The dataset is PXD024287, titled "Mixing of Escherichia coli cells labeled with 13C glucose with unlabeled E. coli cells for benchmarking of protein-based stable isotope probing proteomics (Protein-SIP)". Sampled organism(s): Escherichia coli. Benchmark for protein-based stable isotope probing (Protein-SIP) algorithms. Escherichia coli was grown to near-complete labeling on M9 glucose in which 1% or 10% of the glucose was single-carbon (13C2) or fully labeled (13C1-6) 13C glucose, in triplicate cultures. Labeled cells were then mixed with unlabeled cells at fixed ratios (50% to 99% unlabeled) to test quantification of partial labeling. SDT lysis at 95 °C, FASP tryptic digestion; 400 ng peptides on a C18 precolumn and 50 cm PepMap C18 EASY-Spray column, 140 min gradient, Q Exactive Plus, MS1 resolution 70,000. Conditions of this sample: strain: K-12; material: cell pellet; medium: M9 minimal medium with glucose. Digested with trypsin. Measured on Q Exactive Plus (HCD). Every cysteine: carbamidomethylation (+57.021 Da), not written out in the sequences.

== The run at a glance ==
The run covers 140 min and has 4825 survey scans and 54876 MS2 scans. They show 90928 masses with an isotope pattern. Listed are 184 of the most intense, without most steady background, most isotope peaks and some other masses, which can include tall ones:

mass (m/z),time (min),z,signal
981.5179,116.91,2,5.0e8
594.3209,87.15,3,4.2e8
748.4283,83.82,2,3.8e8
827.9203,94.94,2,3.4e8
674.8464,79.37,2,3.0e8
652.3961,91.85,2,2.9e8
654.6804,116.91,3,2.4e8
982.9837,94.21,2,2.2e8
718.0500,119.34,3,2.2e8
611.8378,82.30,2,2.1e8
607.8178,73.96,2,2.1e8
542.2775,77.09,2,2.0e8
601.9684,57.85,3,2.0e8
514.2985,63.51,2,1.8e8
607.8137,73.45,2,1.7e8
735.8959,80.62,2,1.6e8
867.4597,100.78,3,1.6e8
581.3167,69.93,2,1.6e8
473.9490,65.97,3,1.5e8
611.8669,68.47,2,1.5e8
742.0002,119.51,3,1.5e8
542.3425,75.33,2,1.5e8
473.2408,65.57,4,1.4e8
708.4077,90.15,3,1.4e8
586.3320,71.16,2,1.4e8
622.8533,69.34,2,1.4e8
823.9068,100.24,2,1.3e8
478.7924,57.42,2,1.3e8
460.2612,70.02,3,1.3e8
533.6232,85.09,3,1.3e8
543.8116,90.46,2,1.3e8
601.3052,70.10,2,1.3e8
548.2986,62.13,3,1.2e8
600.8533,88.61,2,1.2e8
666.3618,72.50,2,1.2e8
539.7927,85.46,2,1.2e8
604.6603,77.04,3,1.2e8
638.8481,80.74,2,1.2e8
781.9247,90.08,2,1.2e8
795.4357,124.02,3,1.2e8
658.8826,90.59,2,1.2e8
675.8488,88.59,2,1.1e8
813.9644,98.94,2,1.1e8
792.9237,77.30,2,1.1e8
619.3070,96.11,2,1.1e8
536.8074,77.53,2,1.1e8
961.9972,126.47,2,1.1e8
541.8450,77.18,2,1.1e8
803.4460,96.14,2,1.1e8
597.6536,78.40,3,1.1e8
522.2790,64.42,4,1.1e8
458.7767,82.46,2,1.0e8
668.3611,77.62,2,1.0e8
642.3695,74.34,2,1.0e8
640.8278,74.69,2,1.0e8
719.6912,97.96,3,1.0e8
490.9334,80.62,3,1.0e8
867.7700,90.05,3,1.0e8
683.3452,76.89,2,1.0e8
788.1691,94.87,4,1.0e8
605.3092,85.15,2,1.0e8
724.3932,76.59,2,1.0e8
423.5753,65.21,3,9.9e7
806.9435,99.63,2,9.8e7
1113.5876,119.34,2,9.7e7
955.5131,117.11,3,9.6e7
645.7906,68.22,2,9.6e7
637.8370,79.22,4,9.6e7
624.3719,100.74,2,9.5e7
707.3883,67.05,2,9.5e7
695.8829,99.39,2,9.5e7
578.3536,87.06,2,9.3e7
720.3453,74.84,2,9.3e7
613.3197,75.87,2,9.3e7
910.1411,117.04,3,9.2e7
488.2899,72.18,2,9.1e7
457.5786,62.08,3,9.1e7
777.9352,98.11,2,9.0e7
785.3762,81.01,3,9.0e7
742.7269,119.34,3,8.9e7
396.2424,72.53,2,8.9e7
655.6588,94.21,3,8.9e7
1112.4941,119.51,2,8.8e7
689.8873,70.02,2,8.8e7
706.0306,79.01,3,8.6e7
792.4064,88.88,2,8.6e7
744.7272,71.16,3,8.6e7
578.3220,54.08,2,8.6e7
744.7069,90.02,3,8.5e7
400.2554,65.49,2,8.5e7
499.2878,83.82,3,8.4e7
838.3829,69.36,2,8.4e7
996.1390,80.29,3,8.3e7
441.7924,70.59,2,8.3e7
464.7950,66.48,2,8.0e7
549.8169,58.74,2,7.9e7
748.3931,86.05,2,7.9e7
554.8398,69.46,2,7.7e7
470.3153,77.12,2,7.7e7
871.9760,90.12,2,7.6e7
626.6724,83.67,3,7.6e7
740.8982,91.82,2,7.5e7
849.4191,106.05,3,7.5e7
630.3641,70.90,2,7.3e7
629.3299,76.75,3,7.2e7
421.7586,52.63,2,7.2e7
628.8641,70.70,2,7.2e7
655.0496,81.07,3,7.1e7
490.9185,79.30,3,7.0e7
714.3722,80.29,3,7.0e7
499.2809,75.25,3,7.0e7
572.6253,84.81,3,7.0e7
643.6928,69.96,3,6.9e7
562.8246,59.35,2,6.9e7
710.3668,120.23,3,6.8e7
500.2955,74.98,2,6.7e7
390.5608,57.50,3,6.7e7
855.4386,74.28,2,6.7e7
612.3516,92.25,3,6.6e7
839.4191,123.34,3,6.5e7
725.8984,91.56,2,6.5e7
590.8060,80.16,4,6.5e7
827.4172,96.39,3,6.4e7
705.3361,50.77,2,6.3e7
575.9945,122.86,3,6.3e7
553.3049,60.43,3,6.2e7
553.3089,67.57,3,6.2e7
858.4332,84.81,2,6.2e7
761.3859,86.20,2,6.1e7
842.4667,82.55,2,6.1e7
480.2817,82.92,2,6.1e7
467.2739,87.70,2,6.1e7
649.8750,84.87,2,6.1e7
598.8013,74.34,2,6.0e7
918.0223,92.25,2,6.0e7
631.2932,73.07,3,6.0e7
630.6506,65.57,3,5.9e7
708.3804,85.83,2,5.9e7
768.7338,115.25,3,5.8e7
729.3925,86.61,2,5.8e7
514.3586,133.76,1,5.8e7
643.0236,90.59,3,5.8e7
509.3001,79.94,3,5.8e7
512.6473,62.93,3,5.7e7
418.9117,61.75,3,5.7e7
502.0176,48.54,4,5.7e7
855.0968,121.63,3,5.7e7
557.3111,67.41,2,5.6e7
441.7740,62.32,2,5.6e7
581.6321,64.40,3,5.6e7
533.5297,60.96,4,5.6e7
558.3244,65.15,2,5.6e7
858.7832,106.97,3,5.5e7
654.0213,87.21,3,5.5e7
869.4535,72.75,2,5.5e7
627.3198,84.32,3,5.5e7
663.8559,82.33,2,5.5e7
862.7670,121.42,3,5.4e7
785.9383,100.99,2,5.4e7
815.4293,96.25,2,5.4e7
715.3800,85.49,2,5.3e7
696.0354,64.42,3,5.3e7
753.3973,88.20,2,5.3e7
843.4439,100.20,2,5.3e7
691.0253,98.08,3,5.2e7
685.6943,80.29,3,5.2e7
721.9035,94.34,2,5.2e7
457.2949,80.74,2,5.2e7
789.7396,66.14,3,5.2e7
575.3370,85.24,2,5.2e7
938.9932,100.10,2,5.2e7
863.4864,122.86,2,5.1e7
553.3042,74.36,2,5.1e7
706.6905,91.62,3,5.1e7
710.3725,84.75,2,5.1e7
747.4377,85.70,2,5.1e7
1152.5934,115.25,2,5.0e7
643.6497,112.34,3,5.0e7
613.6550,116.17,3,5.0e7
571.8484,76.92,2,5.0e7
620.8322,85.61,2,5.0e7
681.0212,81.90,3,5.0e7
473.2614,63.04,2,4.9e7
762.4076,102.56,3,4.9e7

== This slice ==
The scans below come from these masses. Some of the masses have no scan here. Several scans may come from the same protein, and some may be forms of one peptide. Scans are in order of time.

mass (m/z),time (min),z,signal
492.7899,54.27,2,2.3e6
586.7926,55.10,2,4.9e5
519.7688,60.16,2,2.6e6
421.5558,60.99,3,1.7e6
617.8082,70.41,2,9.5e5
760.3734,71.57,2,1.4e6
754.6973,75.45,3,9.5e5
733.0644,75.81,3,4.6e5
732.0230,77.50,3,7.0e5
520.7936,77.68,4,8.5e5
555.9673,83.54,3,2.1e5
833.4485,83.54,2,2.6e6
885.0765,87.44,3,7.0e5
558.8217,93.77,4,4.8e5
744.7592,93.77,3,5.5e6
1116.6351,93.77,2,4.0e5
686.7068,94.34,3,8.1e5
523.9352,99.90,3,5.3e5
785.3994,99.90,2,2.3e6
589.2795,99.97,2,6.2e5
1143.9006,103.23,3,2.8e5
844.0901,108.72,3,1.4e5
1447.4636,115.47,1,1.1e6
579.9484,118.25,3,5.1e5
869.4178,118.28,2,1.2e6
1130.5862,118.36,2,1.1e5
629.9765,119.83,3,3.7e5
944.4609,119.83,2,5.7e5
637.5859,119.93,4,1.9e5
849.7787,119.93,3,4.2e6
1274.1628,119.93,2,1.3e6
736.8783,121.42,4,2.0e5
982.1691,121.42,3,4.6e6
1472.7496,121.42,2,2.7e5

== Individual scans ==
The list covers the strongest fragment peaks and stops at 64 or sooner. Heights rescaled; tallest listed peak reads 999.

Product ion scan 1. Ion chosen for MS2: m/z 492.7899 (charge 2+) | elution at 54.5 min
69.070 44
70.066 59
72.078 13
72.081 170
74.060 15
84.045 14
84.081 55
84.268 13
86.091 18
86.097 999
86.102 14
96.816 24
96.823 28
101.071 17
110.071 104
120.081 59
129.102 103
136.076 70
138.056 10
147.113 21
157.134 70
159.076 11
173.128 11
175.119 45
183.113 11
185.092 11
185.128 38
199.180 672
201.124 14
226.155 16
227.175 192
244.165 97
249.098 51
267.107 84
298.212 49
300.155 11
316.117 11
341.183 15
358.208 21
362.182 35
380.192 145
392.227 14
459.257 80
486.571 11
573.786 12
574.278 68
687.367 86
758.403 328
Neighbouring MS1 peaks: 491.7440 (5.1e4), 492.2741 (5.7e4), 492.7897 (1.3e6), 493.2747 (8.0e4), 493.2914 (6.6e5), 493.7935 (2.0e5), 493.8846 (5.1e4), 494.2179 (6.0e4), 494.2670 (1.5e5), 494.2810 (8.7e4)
Likeliest peptide: IIAIDTNPK [0.99]
Fragment ions: y1 147.113, y2 244.165, y3 358.208, y4 459.257, y5 574.278, y6 687.367, y7 758.403, b2 227.175, b3 298.212, y1-H2O 129.102, y2-H2O 226.155, y3-NH3 341.183, a2 199.180, IA-CO internal 157.134, IA internal 185.128, AID internal 300.155, imm(P) 70.066, imm(T) 74.060, imm(K-NH3) 84.081, imm(L/I) 86.097

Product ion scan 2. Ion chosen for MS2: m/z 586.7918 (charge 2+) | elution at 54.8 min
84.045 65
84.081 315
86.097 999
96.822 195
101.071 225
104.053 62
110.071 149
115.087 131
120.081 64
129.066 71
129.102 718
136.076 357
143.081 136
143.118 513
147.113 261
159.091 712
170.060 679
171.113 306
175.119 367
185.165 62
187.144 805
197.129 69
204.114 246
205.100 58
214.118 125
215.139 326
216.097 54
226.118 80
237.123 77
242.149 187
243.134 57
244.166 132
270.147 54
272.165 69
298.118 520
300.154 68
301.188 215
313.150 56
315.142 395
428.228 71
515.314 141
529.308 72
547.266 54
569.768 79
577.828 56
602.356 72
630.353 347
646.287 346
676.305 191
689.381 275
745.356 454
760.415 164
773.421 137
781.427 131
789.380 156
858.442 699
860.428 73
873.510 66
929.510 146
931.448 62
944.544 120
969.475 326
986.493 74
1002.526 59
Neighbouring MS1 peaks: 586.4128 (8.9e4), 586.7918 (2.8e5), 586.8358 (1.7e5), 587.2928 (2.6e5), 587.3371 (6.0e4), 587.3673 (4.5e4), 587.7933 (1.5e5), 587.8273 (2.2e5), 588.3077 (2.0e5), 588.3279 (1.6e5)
Likeliest peptide: WQIVNQNDR [0.99]
Fragment ions: y1 175.119, y5 646.287, y6 745.356, y7 858.442, y8 986.493, b2 315.142, b3 428.228, y8-NH3 969.475, b2-NH3 298.118, imm(Q-NH3) 84.045, imm(L/I) 86.097, imm(Q) 101.071, imm(W) 159.091

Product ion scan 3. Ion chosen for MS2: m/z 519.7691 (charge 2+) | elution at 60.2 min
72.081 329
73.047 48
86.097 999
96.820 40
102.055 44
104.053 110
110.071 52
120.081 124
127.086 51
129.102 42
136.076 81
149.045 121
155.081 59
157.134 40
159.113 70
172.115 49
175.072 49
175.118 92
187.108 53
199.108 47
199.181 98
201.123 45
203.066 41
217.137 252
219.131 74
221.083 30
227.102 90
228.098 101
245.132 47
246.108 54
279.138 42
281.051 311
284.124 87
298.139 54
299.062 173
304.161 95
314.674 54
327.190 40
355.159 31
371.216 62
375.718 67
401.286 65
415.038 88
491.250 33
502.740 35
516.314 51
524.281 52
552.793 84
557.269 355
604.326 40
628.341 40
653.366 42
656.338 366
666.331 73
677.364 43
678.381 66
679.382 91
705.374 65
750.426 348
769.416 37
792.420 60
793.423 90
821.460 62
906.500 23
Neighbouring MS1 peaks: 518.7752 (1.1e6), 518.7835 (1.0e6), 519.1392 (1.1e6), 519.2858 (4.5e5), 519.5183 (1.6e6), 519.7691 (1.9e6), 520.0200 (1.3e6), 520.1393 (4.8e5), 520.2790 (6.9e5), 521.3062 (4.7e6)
Likeliest peptide: MIDYEVLR [0.45]
Fragment ions: y1 175.118, y4 516.314, y5 679.382, b2 245.132, a2 217.137, imm(V) 72.081, imm(L/I) 86.097, imm(E) 102.055, imm(M) 104.053, imm(Y) 136.076

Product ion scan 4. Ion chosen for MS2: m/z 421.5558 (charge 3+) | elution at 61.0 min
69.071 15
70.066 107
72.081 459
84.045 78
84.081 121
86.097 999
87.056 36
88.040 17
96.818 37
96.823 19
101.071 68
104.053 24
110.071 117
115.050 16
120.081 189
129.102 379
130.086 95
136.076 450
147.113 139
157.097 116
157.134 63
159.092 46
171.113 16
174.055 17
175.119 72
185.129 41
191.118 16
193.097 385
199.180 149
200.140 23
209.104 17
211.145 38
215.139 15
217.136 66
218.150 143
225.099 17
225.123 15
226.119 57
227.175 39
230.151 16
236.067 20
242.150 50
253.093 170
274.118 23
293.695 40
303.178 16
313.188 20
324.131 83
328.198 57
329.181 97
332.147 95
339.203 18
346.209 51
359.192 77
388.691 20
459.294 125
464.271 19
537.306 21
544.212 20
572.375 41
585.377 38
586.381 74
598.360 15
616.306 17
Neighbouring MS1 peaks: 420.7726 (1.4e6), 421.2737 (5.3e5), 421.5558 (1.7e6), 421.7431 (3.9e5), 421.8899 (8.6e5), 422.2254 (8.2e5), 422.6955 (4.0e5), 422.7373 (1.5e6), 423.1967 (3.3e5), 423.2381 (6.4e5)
Likeliest peptide: GYDHAFLLQAK [0.99]
Fragment ions: y1 147.113, y2 218.150, y3 346.209, y4 459.294, y4++ 230.151, y5 572.375, y8++ 464.271, b5 544.212, y1-H2O 129.102, y1-NH3 130.086, y2-H2O 200.140, y3-H2O 328.198, y3-NH3 329.181, a2 193.097, LL-CO internal 199.180, HA internal 209.104, DH-CO internal 225.099, LL internal 227.175, LQ internal 242.150, DH internal 253.093, LQA internal 313.188, DHA internal 324.131, imm(Q-NH3) 84.045, imm(K-NH3) 84.081, imm(L/I) 86.097, imm(D) 88.040, imm(Q) 101.071, imm(H) 110.071, imm(F) 120.081, imm(Y) 136.076

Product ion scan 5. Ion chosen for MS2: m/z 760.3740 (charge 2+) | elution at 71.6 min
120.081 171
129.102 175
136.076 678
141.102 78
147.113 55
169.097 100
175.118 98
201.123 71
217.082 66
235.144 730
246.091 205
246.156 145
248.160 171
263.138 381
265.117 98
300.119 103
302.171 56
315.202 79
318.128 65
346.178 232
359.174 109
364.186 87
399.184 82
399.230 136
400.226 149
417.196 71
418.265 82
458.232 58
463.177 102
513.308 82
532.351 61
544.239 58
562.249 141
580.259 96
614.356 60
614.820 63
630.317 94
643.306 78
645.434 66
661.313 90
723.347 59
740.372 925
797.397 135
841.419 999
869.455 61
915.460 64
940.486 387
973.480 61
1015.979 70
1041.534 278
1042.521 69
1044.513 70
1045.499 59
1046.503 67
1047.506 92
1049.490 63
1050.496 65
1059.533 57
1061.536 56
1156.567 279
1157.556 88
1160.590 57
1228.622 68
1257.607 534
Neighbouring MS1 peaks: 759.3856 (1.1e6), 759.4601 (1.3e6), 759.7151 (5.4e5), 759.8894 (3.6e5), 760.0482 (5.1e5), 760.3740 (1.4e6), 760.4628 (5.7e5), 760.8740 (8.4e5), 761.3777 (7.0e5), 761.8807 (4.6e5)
Likeliest peptide: VYTDTVTPYGTFR [0.99]
Fragment ions: y1 175.118, y6 740.372, y7 841.419, y8 940.486, y9 1041.534, y10 1156.567, y11 1257.607, b2 263.138, b3 364.186, b5 580.259, y6-NH3 723.347, b3-H2O 346.178, b5-H2O 562.249, b6-H2O 661.313, a2 235.144, TV internal 201.123, TD internal 217.082, YT internal 265.117, TDT-H2O internal 300.119, TVT internal 302.171, TDT internal 318.128, TDTV internal 417.196, imm(F) 120.081, imm(Y) 136.076

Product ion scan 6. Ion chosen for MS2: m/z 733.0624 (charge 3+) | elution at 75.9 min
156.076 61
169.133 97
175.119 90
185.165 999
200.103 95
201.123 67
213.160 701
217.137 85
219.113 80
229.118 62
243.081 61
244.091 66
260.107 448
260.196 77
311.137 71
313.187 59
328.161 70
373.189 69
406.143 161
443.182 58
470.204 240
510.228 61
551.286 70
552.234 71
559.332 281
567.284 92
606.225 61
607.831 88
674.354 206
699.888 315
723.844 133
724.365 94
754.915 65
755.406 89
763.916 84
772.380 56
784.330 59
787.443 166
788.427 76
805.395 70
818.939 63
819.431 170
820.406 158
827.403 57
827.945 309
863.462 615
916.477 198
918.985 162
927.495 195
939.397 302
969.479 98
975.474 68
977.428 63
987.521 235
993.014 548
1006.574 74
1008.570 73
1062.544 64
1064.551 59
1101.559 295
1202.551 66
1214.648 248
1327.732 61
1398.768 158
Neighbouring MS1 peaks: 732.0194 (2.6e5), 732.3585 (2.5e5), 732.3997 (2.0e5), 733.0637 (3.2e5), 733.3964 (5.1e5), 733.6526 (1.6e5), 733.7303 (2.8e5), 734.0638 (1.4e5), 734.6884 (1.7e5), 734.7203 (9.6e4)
Likeliest peptide: VLMQAQQALLNAEIDQQRK [0.99]
Fragment ions: y4 559.332, y5 674.354, y6 787.443, y7 916.477, y8 987.521, y9 1101.559, y9++ 551.286, y10 1214.648, y10++ 607.831, y11 1327.732, y12 1398.768, y12++ 699.888, y13++ 763.916, y14++ 827.945, y15++ 863.462, y16++ 927.495, y17++ 993.014, b2 213.160, y13-H2O++ 754.915, y13-NH3++ 755.406, y14-H2O++ 818.939, y14-NH3++ 819.431, y16-NH3++ 918.985, a2 185.165, QA internal 200.103, ID-CO internal 201.123, ID internal 229.118, DQ internal 244.091, MQ internal 260.107, QAL internal 313.187, QAQ internal 328.161, LMQ internal 373.189

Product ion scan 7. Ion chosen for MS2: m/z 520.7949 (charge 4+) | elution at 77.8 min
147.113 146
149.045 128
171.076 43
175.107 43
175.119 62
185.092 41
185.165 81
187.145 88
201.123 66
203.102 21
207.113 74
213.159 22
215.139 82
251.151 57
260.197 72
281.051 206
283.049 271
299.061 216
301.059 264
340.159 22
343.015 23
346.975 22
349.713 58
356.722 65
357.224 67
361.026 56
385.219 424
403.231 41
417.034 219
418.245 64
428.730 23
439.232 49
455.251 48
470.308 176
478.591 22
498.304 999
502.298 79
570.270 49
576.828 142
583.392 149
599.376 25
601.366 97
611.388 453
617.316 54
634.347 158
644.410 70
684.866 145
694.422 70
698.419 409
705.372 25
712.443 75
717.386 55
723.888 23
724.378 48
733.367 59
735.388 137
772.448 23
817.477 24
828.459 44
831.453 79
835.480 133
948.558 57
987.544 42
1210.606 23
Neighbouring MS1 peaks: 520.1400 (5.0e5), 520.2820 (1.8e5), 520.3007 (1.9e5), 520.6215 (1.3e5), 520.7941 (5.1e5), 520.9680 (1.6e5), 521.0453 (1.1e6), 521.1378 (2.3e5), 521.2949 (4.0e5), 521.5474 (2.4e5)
Likeliest peptide: RVELITTDGFLHPNQVLK [0.99]
Fragment ions: y1 147.113, y2 260.197, y5 601.366, y6 698.419, y6++ 349.713, y7 835.480, y7++ 418.245, y8 948.558, y10++ 576.828, y11++ 634.347, y12++ 684.866, y13++ 735.388, b3 385.219, b4 498.304, b5 611.388, b6 712.443, b6++ 356.722, b6-H2O 694.422, a3 357.224, a4 470.308, a5 583.392, TT-CO internal 175.107, TT-H2O internal 185.092, VL-CO internal 185.165, IT-CO internal 187.145, TT internal 203.102, VL internal 213.159, IT internal 215.139, LH internal 251.151, PNQ internal 340.159, PNQV internal 439.232

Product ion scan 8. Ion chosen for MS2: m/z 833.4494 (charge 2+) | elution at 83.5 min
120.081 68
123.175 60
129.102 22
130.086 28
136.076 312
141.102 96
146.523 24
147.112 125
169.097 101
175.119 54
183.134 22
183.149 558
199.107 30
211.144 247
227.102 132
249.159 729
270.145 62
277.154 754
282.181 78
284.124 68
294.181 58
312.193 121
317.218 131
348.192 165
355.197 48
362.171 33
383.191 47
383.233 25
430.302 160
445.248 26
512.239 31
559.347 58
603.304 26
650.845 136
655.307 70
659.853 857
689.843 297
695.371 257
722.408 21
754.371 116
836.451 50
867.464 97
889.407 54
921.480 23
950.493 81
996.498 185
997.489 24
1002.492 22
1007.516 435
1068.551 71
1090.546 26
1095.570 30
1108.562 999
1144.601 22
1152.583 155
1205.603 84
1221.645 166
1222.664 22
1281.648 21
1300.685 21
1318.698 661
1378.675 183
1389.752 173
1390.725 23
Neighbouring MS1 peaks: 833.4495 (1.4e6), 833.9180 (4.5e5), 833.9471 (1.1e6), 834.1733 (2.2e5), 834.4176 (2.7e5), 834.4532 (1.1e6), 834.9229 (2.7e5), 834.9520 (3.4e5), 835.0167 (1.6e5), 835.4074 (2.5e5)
Likeliest peptide: YLAPITGNNYELGLK [0.99]
Fragment ions: y1 147.112, y3 317.218, y4 430.302, y5 559.347, y6 722.408, y7 836.451, y8 950.493, y9 1007.516, y10 1108.562, y11 1221.645, y12 1318.698, y12++ 659.853, y13++ 695.371, b2 277.154, b3 348.192, b4 445.248, y1-H2O 129.102, y1-NH3 130.086, y10-H2O 1090.546, y12-H2O 1300.685, y12-H2O++ 650.845, a2 249.159, AP-CO internal 141.102, AP internal 169.097, PI-CO internal 183.149, PI internal 211.144, LAP internal 282.181, PIT-H2O internal 294.181, PIT internal 312.193, imm(Y) 136.076
Likely co-fragmented peptide: SSLPEGVEIVTTYDR, charge 2, m/z 833.42; its peaks: y1 175.119, y5 655.307, y6 754.371, y8 996.498, y9 1095.570, y10 1152.583, y12 1378.675

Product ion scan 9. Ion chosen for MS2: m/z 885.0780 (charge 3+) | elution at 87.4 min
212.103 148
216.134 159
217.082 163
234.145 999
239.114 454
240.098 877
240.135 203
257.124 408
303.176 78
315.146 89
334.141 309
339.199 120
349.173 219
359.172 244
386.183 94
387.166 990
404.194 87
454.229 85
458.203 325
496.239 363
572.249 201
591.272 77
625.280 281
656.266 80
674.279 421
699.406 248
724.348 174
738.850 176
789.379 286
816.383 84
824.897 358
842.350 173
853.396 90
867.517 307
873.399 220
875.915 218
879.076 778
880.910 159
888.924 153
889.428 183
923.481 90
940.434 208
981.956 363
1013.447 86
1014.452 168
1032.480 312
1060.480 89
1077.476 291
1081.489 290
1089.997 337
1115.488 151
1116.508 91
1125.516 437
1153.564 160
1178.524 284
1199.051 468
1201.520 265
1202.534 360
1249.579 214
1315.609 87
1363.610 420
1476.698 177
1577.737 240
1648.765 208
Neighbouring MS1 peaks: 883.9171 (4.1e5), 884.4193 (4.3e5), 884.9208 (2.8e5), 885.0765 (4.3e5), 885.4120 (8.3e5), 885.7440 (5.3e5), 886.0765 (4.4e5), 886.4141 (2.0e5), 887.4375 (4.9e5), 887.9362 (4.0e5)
Likeliest peptide: QQFADTWQATLNATHSEVEFDSK [0.99]
Fragment ions: y2 234.145, y3 349.173, y4 496.239, y5 625.280, y6 724.348, y7 853.396, y8 940.434, y9 1077.476, y10 1178.524, y11 1249.579, y12 1363.610, y13 1476.698, y13++ 738.850, y14 1577.737, y14++ 789.379, y15 1648.765, y15++ 824.897, y16++ 888.924, y17++ 981.956, y18++ 1032.480, y19++ 1089.997, y20++ 1125.516, y21++ 1199.051, b2 257.124, b3 404.194, y2-H2O 216.134, y15-NH3++ 816.383, y19-NH3++ 1081.489, y20-H2O++ 1116.508, b2-H2O 239.114, b2-NH3 240.098, b3-H2O 386.183, b3-NH3 387.166, b4-NH3 458.203, b5-H2O 572.249, b6-NH3 674.279, b21-H2O++ 1201.520, precursor-H2O+++ 879.076, DT internal 217.082, WQ internal 315.146, FAD internal 334.141, y16++ isotope 889.428

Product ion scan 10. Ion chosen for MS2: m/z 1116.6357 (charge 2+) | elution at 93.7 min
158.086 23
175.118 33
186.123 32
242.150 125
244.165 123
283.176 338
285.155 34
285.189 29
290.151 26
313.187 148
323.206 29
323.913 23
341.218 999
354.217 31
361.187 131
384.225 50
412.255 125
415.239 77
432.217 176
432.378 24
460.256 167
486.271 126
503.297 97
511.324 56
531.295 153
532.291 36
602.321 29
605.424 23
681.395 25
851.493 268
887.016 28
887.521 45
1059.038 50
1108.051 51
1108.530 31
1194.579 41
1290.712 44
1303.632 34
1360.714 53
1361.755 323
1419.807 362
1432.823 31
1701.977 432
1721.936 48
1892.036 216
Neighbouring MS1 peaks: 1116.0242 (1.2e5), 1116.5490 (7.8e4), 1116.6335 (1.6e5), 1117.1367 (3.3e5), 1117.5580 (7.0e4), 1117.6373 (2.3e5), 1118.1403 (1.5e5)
Likeliest peptide: AAVAFAPGKPLEIVEIDVAPPK [0.90]
Fragment ions: y2 244.165, y3 341.218, y4 412.255, y5 511.324, y13 1419.807, y16 1701.977, y16++ 851.493, y17++ 887.016, b3 242.150, b4 313.187, b5 460.256, b6 531.295, b17 1721.936, b19 1892.036, y3-H2O 323.206, b11-H2O++ 503.297, GK internal 186.123, PGK internal 283.176, AFA internal 290.151, y17++ isotope 887.521

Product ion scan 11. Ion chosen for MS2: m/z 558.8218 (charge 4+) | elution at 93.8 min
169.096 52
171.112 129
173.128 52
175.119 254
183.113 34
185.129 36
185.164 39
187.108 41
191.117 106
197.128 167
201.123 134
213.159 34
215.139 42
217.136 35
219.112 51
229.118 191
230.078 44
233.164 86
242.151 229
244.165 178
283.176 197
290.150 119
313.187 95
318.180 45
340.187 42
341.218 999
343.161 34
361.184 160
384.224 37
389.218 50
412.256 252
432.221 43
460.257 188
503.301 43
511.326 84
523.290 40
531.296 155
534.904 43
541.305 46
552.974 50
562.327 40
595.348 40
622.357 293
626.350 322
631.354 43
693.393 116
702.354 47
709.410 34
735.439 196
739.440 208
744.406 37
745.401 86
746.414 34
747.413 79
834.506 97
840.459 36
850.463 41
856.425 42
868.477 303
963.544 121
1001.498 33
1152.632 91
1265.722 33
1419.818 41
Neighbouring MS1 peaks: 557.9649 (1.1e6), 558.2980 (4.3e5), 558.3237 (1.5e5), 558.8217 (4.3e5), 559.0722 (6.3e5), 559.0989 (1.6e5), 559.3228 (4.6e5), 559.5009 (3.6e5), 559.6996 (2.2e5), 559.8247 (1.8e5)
Same neutral mass as scan 10, in a different charge state and at about the same time. Shared peaks include that scan's b4, b5, b6, y2, y3, y4, y5 and y13.
Likeliest peptide: AAVAFAPGKPLEIVEIDVAPPK [0.99]
Fragment ions: y2 244.165, y3 341.218, y3++ 171.112, y4 412.256, y5 511.326, y6 626.350, y7 739.440, y8 868.477, y13 1419.818, b3 242.151, b4 313.187, b5 460.257, b6 531.296, b12 1152.632, b13 1265.722, b15++ 747.413, y8-H2O 850.463, b11-H2O++ 503.301, AP internal 169.096, IV-CO internal 185.164, AF-CO internal 191.117, VE-CO internal 201.123, IV internal 213.159, AF internal 219.112, VE internal 229.118, PGK internal 283.176, AFA internal 290.150, VAF internal 318.180, PLE internal 340.187, AVAF internal 389.218, PGKPLE internal 622.357

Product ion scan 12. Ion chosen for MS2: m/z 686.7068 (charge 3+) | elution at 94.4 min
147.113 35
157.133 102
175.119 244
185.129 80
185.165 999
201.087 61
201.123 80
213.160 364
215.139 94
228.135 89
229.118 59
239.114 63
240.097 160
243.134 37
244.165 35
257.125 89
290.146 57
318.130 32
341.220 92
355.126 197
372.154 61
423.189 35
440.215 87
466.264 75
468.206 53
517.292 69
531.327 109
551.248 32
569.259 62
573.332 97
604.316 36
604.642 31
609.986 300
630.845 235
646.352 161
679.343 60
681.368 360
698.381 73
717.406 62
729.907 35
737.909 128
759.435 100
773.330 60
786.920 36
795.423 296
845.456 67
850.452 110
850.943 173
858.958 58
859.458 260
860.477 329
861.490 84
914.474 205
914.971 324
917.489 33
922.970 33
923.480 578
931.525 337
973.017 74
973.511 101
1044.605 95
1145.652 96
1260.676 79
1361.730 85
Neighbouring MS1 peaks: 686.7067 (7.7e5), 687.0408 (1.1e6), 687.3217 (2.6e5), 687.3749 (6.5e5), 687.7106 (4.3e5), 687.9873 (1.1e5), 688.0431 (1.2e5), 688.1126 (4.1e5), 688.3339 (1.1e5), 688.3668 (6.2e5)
Likeliest peptide: LVQQDLTDTLATLDKIDR [0.99]
Fragment ions: y1 175.119, y2 290.146, y4 531.327, y5 646.352, y6 759.435, y7 860.477, y8 931.525, y8++ 466.264, y9 1044.605, y10 1145.652, y10++ 573.332, y11 1260.676, y11++ 630.845, y12 1361.730, y12++ 681.368, y13++ 737.909, y14++ 795.423, y15++ 859.458, y16++ 923.480, y17++ 973.017, b2 213.160, b3 341.220, y15-H2O++ 850.452, y15-NH3++ 850.943, y16-H2O++ 914.474, y16-NH3++ 914.971, a2 185.165, LA-CO internal 157.133, LA internal 185.129, DL-CO internal 201.123, LT internal 215.139, VQ internal 228.135, DL internal 229.118, QQ internal 257.125, TDT internal 318.130, QQD internal 372.154, y17++ isotope 973.511

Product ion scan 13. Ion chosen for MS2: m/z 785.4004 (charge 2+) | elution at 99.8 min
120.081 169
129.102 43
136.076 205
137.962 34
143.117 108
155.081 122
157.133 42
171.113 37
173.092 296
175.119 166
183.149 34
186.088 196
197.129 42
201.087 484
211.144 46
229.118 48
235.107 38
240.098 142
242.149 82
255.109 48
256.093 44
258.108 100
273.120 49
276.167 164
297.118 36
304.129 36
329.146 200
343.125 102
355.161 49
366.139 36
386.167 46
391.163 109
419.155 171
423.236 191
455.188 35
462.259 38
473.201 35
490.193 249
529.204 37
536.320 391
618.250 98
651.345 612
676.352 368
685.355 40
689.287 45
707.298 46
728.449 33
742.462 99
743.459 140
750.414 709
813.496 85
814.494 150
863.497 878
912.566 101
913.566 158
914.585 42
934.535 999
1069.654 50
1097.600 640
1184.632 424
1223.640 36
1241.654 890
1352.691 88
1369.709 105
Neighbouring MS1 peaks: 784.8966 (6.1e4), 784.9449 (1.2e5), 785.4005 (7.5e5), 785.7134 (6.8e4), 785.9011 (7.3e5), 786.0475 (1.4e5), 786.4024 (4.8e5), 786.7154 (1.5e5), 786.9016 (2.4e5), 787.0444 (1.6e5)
Likeliest peptide: AEQGSYALVDLFTR [0.99]
Fragment ions: y1 175.119, y2 276.167, y3 423.236, y4 536.320, y5 651.345, y6 750.414, y7 863.497, y8 934.535, y9 1097.600, y10 1184.632, y11 1241.654, y12 1369.709, y12++ 685.355, b2 201.087, b3 329.146, b4 386.167, b5 473.201, b7 707.298, y11-H2O 1223.640, y12-NH3 1352.691, y12-H2O++ 676.352, b5-H2O 455.188, b6-H2O 618.250, b7-H2O 689.287, a2 173.092, QG internal 186.088, DL internal 229.118, YA internal 235.107, EQ-H2O internal 240.098, QGS-H2O internal 255.109, EQ internal 258.108, QGS internal 273.120, imm(F) 120.081, imm(Y) 136.076

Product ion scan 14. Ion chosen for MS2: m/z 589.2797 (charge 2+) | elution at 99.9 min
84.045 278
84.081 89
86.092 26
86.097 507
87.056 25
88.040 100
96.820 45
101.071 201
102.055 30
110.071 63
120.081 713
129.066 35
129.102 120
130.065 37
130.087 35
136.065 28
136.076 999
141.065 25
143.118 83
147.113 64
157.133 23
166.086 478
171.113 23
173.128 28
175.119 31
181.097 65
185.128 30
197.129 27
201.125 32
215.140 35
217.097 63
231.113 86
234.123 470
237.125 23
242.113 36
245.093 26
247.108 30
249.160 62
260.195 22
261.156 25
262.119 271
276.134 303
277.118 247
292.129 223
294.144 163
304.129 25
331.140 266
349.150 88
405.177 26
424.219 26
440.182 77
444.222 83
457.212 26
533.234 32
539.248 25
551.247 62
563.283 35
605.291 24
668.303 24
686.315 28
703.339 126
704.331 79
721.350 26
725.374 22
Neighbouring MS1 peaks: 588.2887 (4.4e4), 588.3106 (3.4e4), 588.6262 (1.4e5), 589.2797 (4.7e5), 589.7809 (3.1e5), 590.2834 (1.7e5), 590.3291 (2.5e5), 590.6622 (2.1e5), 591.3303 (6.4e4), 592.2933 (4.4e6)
Likeliest peptide: NFSITGTYQF [0.99]
Fragment ions: y1 166.086, y2 294.144, y3 457.212, b2 262.119, b3 349.150, b5 563.283, b7 721.350, y2-H2O 276.134, y2-NH3 277.118, y3-NH3 440.182, b2-NH3 245.093, b3-H2O 331.140, b4-H2O 444.222, b7-H2O 703.339, b7-NH3 704.331, a1 87.056, a2 234.123, SI-CO internal 173.128, IT-H2O internal 197.129, SI internal 201.125, IT internal 215.140, YQ internal 292.129, imm(Q-NH3) 84.045, imm(L/I) 86.097, imm(Q) 101.071, imm(F) 120.081, imm(Y) 136.076

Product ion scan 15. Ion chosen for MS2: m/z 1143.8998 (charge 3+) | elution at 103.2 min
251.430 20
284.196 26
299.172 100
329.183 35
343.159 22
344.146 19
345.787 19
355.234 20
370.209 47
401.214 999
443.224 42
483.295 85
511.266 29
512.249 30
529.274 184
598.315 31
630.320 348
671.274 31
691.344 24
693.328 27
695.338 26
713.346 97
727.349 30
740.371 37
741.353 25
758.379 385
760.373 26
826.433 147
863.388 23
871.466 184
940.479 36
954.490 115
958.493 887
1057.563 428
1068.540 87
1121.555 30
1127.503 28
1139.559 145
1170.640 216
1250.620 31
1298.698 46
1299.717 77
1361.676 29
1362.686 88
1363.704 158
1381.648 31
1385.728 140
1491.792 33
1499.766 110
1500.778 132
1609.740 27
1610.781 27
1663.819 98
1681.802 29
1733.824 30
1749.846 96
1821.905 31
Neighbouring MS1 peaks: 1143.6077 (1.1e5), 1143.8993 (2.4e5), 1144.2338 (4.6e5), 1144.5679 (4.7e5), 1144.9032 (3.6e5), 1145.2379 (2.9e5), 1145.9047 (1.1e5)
Likeliest peptide: VAQALDDLQNAQNDLASYNSQLVSLQTQPER [0.99]
Fragment ions: y3 401.214, y4 529.274, y5 630.320, y6 758.379, y7 871.466, y8 958.493, y9 1057.563, y10 1170.640, y11 1298.698, y12 1385.728, y13 1499.766, y15 1749.846, b3 299.172, b4 370.209, b5 483.295, b6 598.315, b7 713.346, b8 826.433, b9 954.490, b10 1068.540, b11 1139.559, b13 1381.648, y4-H2O 511.266, y4-NH3 512.249, y6-H2O 740.371, y6-NH3 741.353, y8-H2O 940.479, b7-H2O 695.338, b11-H2O 1121.555, b12-NH3 1250.620, b16-NH3 1663.819, SQL internal 329.183, NDL internal 343.159, LDD internal 344.146, NSQL internal 443.224, y13 isotope 1500.778

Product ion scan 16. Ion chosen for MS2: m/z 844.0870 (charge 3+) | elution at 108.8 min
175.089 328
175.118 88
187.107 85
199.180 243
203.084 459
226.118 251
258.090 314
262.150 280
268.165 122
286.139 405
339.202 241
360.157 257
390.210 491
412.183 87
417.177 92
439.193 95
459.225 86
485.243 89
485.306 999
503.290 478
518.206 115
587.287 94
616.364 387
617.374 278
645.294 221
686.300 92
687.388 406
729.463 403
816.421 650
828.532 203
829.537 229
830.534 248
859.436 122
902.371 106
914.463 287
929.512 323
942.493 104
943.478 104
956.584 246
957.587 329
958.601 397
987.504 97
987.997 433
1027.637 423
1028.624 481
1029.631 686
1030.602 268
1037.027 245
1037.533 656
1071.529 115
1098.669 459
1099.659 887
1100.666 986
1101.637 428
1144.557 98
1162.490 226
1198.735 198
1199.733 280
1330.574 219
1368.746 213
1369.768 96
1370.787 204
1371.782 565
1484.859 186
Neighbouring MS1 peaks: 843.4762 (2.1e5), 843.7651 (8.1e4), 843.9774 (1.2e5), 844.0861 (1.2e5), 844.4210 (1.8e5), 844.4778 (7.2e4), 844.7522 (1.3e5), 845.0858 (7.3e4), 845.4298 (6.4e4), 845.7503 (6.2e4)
Likeliest peptide: LDMVGEPCPYPAVATLEAMPQLK [0.90]
Fragment ions: y4 485.306, y6 687.388, y7 816.421, y8 929.512, y13 1368.746, y17++ 943.478, b3 360.157, b4 459.225, b6 645.294, b8 902.371, b10 1162.490, b12 1330.574
Likely co-fragmented peptide: AMLGDVAAQVLLLQSR, charge 2, m/z 842.97; its peaks: y1 175.118, b2 203.084, y2 262.150, y3 390.210, y4 503.290, b6 587.287, y6 729.463, y7 828.532, y8 956.584, y13 1369.768

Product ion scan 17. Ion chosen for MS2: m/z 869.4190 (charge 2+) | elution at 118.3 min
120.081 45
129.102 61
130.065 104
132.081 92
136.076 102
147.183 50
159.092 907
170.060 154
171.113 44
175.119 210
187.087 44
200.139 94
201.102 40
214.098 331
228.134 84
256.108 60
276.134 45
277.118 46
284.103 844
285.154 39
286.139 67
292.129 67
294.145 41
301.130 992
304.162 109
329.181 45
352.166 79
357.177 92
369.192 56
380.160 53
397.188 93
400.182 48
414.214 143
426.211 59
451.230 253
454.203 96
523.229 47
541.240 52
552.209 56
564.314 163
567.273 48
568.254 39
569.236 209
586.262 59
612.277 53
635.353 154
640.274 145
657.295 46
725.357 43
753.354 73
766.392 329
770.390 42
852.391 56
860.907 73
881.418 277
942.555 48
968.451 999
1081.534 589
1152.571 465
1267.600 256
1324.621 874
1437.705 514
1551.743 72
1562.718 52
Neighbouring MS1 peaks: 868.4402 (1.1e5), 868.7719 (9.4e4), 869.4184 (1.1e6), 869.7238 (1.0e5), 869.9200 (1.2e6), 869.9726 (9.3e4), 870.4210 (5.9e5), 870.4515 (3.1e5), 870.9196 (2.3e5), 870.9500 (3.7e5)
Likeliest peptide: WNLGDALSDMALFER [0.99]
Fragment ions: y1 175.119, y2 304.162, y3 451.230, y4 564.314, y5 635.353, y6 766.392, y7 881.418, y8 968.451, y9 1081.534, y10 1152.571, y11 1267.600, y12 1324.621, y13 1437.705, y14 1551.743, b2 301.130, b3 414.214, b5 586.262, b6 657.295, b7 770.390, b2-NH3 284.103, b3-NH3 397.188, b5-H2O 568.254, b5-NH3 569.236, b6-NH3 640.274, b7-NH3 753.354, precursor-NH3++ 860.907, LG internal 171.113, NL-CO internal 200.139, NL internal 228.134, FE internal 277.118, NLG internal 285.154, LGD internal 286.139, LGDA internal 357.177, NLGD internal 400.182, imm(F) 120.081, imm(W) 159.092

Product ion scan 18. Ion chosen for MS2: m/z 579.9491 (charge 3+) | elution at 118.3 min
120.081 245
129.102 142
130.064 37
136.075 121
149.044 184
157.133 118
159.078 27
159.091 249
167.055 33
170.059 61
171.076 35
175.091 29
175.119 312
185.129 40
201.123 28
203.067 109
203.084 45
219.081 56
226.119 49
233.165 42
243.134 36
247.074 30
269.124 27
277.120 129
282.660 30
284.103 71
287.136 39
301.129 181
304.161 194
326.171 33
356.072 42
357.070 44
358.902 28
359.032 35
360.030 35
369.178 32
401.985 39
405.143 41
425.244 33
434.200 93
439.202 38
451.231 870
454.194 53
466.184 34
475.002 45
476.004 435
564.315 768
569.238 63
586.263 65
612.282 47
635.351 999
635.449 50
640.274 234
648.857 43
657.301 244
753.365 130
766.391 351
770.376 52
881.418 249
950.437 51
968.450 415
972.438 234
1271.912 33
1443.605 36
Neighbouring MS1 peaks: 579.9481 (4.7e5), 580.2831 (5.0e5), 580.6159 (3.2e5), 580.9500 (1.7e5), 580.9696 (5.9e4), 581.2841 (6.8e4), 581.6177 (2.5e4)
The same neutral mass as scan 17, at another charge and at about the same time. Recurring here: scan 17's y1, y2, y3, y4, y5, y6, y7 and y8.
Likeliest peptide: WNLGDALSDMALFER [0.99]
Fragment ions: y1 175.119, y2 304.161, y3 451.231, y3++ 226.119, y4 564.315, y4++ 282.660, y5 635.351, y6 766.391, y7 881.418, y8 968.450, b2 301.129, b5 586.263, b6 657.301, b7 770.376, b9 972.438, y2-NH3 287.136, y3-NH3 434.200, y8-H2O 950.437, b2-NH3 284.103, b5-NH3 569.238, b6-NH3 640.274, b7-NH3 753.365, AL-CO internal 157.133, MA-CO internal 175.091, AL internal 185.129, LS internal 201.123, SD internal 203.067, MA internal 203.084, DM-CO internal 219.081, DM internal 247.074, FE internal 277.120, SDMA internal 405.143, imm(F) 120.081, imm(W) 159.091

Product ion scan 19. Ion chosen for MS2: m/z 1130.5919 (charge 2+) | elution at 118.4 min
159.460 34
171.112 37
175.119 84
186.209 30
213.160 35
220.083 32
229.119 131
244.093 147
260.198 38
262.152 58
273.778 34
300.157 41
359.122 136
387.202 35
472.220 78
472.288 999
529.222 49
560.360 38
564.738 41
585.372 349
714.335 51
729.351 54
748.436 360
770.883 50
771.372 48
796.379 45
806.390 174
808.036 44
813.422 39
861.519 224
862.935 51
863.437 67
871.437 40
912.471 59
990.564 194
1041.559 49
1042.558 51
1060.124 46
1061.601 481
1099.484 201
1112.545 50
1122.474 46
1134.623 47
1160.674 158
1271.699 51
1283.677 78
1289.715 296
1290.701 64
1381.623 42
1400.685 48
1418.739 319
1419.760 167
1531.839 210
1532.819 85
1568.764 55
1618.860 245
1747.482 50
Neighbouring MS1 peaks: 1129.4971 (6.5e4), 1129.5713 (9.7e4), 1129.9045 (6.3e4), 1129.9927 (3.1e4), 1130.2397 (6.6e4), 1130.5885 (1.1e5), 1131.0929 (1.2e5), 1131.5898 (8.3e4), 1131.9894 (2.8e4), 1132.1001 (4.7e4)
Likeliest peptide: GINEDLSLEEVAEIYLPLSR [0.98]
Fragment ions: y1 175.119, y2 262.152, y4 472.288, y5 585.372, y6 748.436, y7 861.519, y8 990.564, y9 1061.601, y10 1160.674, y11 1289.715, y12 1418.739, y13 1531.839, y14 1618.860, b2 171.112, b5 529.222, b7 729.351, y11-H2O 1271.699, DL internal 229.119, NE internal 244.093, EVA internal 300.157, NED internal 359.122

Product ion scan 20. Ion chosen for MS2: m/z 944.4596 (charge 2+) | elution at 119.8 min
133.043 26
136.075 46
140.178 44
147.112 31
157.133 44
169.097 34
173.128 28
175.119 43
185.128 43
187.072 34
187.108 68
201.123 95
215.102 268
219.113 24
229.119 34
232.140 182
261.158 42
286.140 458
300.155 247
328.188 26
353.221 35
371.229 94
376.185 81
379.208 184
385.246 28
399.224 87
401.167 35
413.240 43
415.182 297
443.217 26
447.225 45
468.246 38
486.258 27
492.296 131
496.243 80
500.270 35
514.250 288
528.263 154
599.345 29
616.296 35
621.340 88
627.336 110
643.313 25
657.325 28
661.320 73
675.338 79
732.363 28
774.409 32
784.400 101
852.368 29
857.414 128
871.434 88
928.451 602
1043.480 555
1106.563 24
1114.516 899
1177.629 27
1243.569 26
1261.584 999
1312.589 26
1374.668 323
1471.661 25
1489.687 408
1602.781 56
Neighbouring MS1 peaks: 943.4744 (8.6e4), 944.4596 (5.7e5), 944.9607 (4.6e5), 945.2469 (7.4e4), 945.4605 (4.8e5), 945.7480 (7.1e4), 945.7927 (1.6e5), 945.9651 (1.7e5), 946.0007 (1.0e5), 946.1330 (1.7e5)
Likeliest peptide: VDALDLFADGSYELFGR [0.99]
Fragment ions: y1 175.119, y2 232.140, y3 379.208, y4 492.296, y5 621.340, y6 784.400, y7 871.434, y8 928.451, y9 1043.480, y10 1114.516, y11 1261.584, y12 1374.668, y13 1489.687, y14 1602.781, b2 215.102, b3 286.140, b4 399.224, b5 514.250, b6 627.336, b7 774.409, y11-H2O 1243.569, b5-H2O 496.243, a2 187.108, a4 371.229, a5 486.258, AL-CO internal 157.133, AL internal 185.128, DA internal 187.072, LD-CO internal 201.123, FA internal 219.113, LD internal 229.119, LF internal 261.158, DAL internal 300.155, DLF internal 376.185, ALDL internal 413.240, DALD internal 415.182, DLFA internal 447.225, imm(Y) 136.075

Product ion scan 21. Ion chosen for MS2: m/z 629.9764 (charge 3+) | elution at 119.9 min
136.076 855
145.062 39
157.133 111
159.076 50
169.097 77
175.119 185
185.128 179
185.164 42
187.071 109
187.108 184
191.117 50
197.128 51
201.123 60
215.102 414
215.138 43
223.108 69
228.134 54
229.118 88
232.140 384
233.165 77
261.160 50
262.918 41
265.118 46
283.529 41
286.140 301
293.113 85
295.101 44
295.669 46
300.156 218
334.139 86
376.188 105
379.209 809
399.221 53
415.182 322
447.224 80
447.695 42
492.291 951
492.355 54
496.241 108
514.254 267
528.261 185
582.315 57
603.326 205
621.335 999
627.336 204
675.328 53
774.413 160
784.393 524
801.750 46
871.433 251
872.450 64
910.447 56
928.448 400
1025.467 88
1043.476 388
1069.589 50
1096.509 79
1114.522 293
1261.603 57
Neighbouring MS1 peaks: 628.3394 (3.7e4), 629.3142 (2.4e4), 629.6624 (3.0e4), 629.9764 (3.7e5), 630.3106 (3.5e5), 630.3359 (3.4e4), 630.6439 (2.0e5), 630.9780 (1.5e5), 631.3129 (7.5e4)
The same neutral mass as scan 20, at another charge and at about the same time. The peaks in common include scan 20's y4, y5, y6, y7, y8, y9, y10 and y11.
Likeliest peptide: VDALDLFADGSYELFGR [0.99]
Fragment ions: y1 175.119, y2 232.140, y3 379.209, y4 492.291, y5 621.335, y6 784.393, y7 871.433, y8 928.448, y9 1043.476, y10 1114.522, y11 1261.603, b2 215.102, b3 286.140, b4 399.221, b5 514.254, b6 627.336, b7 774.413, y5-H2O 603.326, y8-H2O 910.447, y9-H2O 1025.467, y10-H2O 1096.509, b5-H2O 496.241, a2 187.108, GS internal 145.062, AL-CO internal 157.133, DA-CO internal 159.076, AL internal 185.128, DA internal 187.071, LD-CO internal 201.123, LD internal 229.118, LF-CO internal 233.165, LF internal 261.160, YE-CO internal 265.118, YE internal 293.113, DAL internal 300.156, FAD internal 334.139, DLF internal 376.188, DALD internal 415.182, DLFA internal 447.224, imm(Y) 136.076

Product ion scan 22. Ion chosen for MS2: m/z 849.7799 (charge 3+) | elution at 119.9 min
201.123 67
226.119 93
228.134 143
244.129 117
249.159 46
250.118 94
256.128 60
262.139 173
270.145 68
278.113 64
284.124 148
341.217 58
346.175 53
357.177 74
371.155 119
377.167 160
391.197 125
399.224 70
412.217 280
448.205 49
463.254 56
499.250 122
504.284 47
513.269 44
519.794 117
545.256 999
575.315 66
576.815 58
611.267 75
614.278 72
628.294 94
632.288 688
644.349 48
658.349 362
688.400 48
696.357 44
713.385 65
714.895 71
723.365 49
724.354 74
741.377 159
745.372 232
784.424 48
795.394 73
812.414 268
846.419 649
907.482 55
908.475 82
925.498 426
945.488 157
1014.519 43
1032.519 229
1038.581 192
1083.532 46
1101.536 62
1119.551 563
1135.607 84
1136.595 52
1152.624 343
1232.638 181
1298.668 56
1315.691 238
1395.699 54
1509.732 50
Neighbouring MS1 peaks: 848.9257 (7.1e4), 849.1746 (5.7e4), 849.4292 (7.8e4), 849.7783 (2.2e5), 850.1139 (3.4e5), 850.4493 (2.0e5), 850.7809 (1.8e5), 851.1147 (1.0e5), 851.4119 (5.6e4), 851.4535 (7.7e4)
Likeliest peptide: LGVENDIALLNYLSSVTLSPADKD [0.99]
Fragment ions: y2 262.139, y3 377.167, y4 448.205, y5 545.256, y6 632.288, y7 745.372, y8 846.419, y9 945.488, y10 1032.519, y11 1119.551, y12 1232.638, y13 1395.699, y14 1509.732, b4 399.224, b5 513.269, b6 628.294, b7 741.377, b8 812.414, b9 925.498, b10 1038.581, b11 1152.624, b12 1315.691, y2-H2O 244.129, y6-H2O 614.278, y10-H2O 1014.519, y11-H2O 1101.536, b6-NH3 611.267, b7-H2O 723.365, b7-NH3 724.354, b8-NH3 795.394, b9-H2O 907.482, b9-NH3 908.475, b11-NH3 1135.607, b12-NH3 1298.668, a7 713.385, a8 784.424, LS internal 201.123, LN internal 228.134, NY-CO internal 250.118, SPA internal 256.128, NY internal 278.113, PAD internal 284.124, LLN internal 341.217, SPAD internal 371.155, LNY internal 391.197, PADK internal 412.217, LLNY internal 504.284

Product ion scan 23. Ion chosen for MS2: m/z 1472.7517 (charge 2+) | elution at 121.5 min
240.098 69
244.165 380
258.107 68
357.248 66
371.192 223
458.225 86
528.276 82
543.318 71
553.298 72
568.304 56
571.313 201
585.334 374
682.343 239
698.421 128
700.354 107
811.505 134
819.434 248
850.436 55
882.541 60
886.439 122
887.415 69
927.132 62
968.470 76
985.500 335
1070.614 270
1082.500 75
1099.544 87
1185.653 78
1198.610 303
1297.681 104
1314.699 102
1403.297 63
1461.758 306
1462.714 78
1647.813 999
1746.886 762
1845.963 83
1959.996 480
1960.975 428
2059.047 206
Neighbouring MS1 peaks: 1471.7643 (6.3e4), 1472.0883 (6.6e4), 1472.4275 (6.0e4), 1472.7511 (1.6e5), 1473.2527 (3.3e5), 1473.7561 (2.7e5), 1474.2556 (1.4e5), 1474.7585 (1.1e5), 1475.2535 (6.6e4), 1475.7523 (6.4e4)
Likeliest peptide: SLEQIEWVNVVGEFEDSTALINNLPK [0.99]
Fragment ions: y2 244.165, y3 357.248, y5 585.334, y6 698.421, y7 811.505, y8 882.541, y10 1070.614, y11 1185.653, y12 1314.699, y13 1461.758, y15 1647.813, y16 1746.886, y17 1845.963, y18 1959.996, y19 2059.047, b4 458.225, b5 571.313, b6 700.354, b7 886.439, b8 985.500, b9 1099.544, b10 1198.610, b11 1297.681, y5-NH3 568.304, b5-H2O 553.298, b6-H2O 682.343, b8-NH3 968.470, b9-NH3 1082.500, a5 543.318, EQ-H2O internal 240.098, EQ internal 258.107, LEQ internal 371.192

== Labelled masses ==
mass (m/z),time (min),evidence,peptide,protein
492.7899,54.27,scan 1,IIAIDTNPK,frmA
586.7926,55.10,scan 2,WQIVNQNDR,galM
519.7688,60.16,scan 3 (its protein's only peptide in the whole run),MIDYEVLR (only a guess),"cydB, if the peptide is right (rests on one peptide)"
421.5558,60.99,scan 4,GYDHAFLLQAK,galM
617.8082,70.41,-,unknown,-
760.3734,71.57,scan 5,VYTDTVTPYGTFR,fhuE
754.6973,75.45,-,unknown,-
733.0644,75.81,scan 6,VLMQAQQALLNAEIDQQRK,mscK
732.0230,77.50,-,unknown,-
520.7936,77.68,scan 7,RVELITTDGFLHPNQVLK,coaA
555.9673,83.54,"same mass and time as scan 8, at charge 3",YLAPITGNNYELGLK,fhuE
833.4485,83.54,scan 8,YLAPITGNNYELGLK,fhuE
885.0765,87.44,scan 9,QQFADTWQATLNATHSEVEFDSK,fhuE
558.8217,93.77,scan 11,AAVAFAPGKPLEIVEIDVAPPK,frmA
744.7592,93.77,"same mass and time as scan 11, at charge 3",AAVAFAPGKPLEIVEIDVAPPK,frmA
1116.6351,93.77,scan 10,AAVAFAPGKPLEIVEIDVAPPK,frmA
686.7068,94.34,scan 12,LVQQDLTDTLATLDKIDR,mscK
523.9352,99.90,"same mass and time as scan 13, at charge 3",AEQGSYALVDLFTR,fhuE
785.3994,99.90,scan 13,AEQGSYALVDLFTR,fhuE
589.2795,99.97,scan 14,NFSITGTYQF,fhuE
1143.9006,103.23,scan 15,VAQALDDLQNAQNDLASYNSQLVSLQTQPER,mscK
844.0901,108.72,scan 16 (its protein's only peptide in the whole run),LDMVGEPCPYPAVATLEAMPQLK,yedF (rests on one peptide)
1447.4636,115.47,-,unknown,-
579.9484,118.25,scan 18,WNLGDALSDMALFER,fhuE
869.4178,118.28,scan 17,WNLGDALSDMALFER,fhuE
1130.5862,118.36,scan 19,GINEDLSLEEVAEIYLPLSR,coaA
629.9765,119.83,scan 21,VDALDLFADGSYELFGR,fhuE
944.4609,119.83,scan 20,VDALDLFADGSYELFGR,fhuE
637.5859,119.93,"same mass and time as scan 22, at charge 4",LGVENDIALLNYLSSVTLSPADKD,rcsB
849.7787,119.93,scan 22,LGVENDIALLNYLSSVTLSPADKD,rcsB
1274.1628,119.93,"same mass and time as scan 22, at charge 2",LGVENDIALLNYLSSVTLSPADKD,rcsB
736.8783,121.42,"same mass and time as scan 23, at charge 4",SLEQIEWVNVVGEFEDSTALINNLPK,rcsB
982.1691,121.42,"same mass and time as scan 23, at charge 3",SLEQIEWVNVVGEFEDSTALINNLPK,rcsB
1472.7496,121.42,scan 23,SLEQIEWVNVVGEFEDSTALINNLPK,rcsB

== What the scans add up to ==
- Scans 1, 10 and 11: 2 peptides of S-(hydroxymethyl)glutathione dehydrogenase (frmA, Q8X5J4). These scans cover residues 5-26 and 214-222 of its 369 residues.
- Scans 2 and 4: 2 peptides of Aldose 1-epimerase (galM, P0A9C3). These scans cover residues 115-123 and 243-253 of its 346 residues.
- Scans 5, 8, 9, 13, 14, 17, 18, 20 and 21: 7 peptides of Hydroxamate siderophore receptor FhuE (fhuE, P16869). These scans cover residues 143-157, 316-338, 379-395, 528-542, 658-684 and 720-729 of its 729 residues.
- Scans 6, 12 and 15: 3 peptides of Mechanosensitive channel MscK (mscK, P77338). These scans cover residues 66-83, 137-167 and 202-220 of its 1120 residues.
- Scans 7 and 19: 2 peptides of Pantothenate kinase (coaA, P0A6I5). These scans cover residues 41-60 and 120-137 of its 316 residues.
- Scans 22 and 23: 2 peptides of Transcriptional regulatory protein RcsB (rcsB, P69409). These scans cover residues 22-47 and 193-216 of its 216 residues.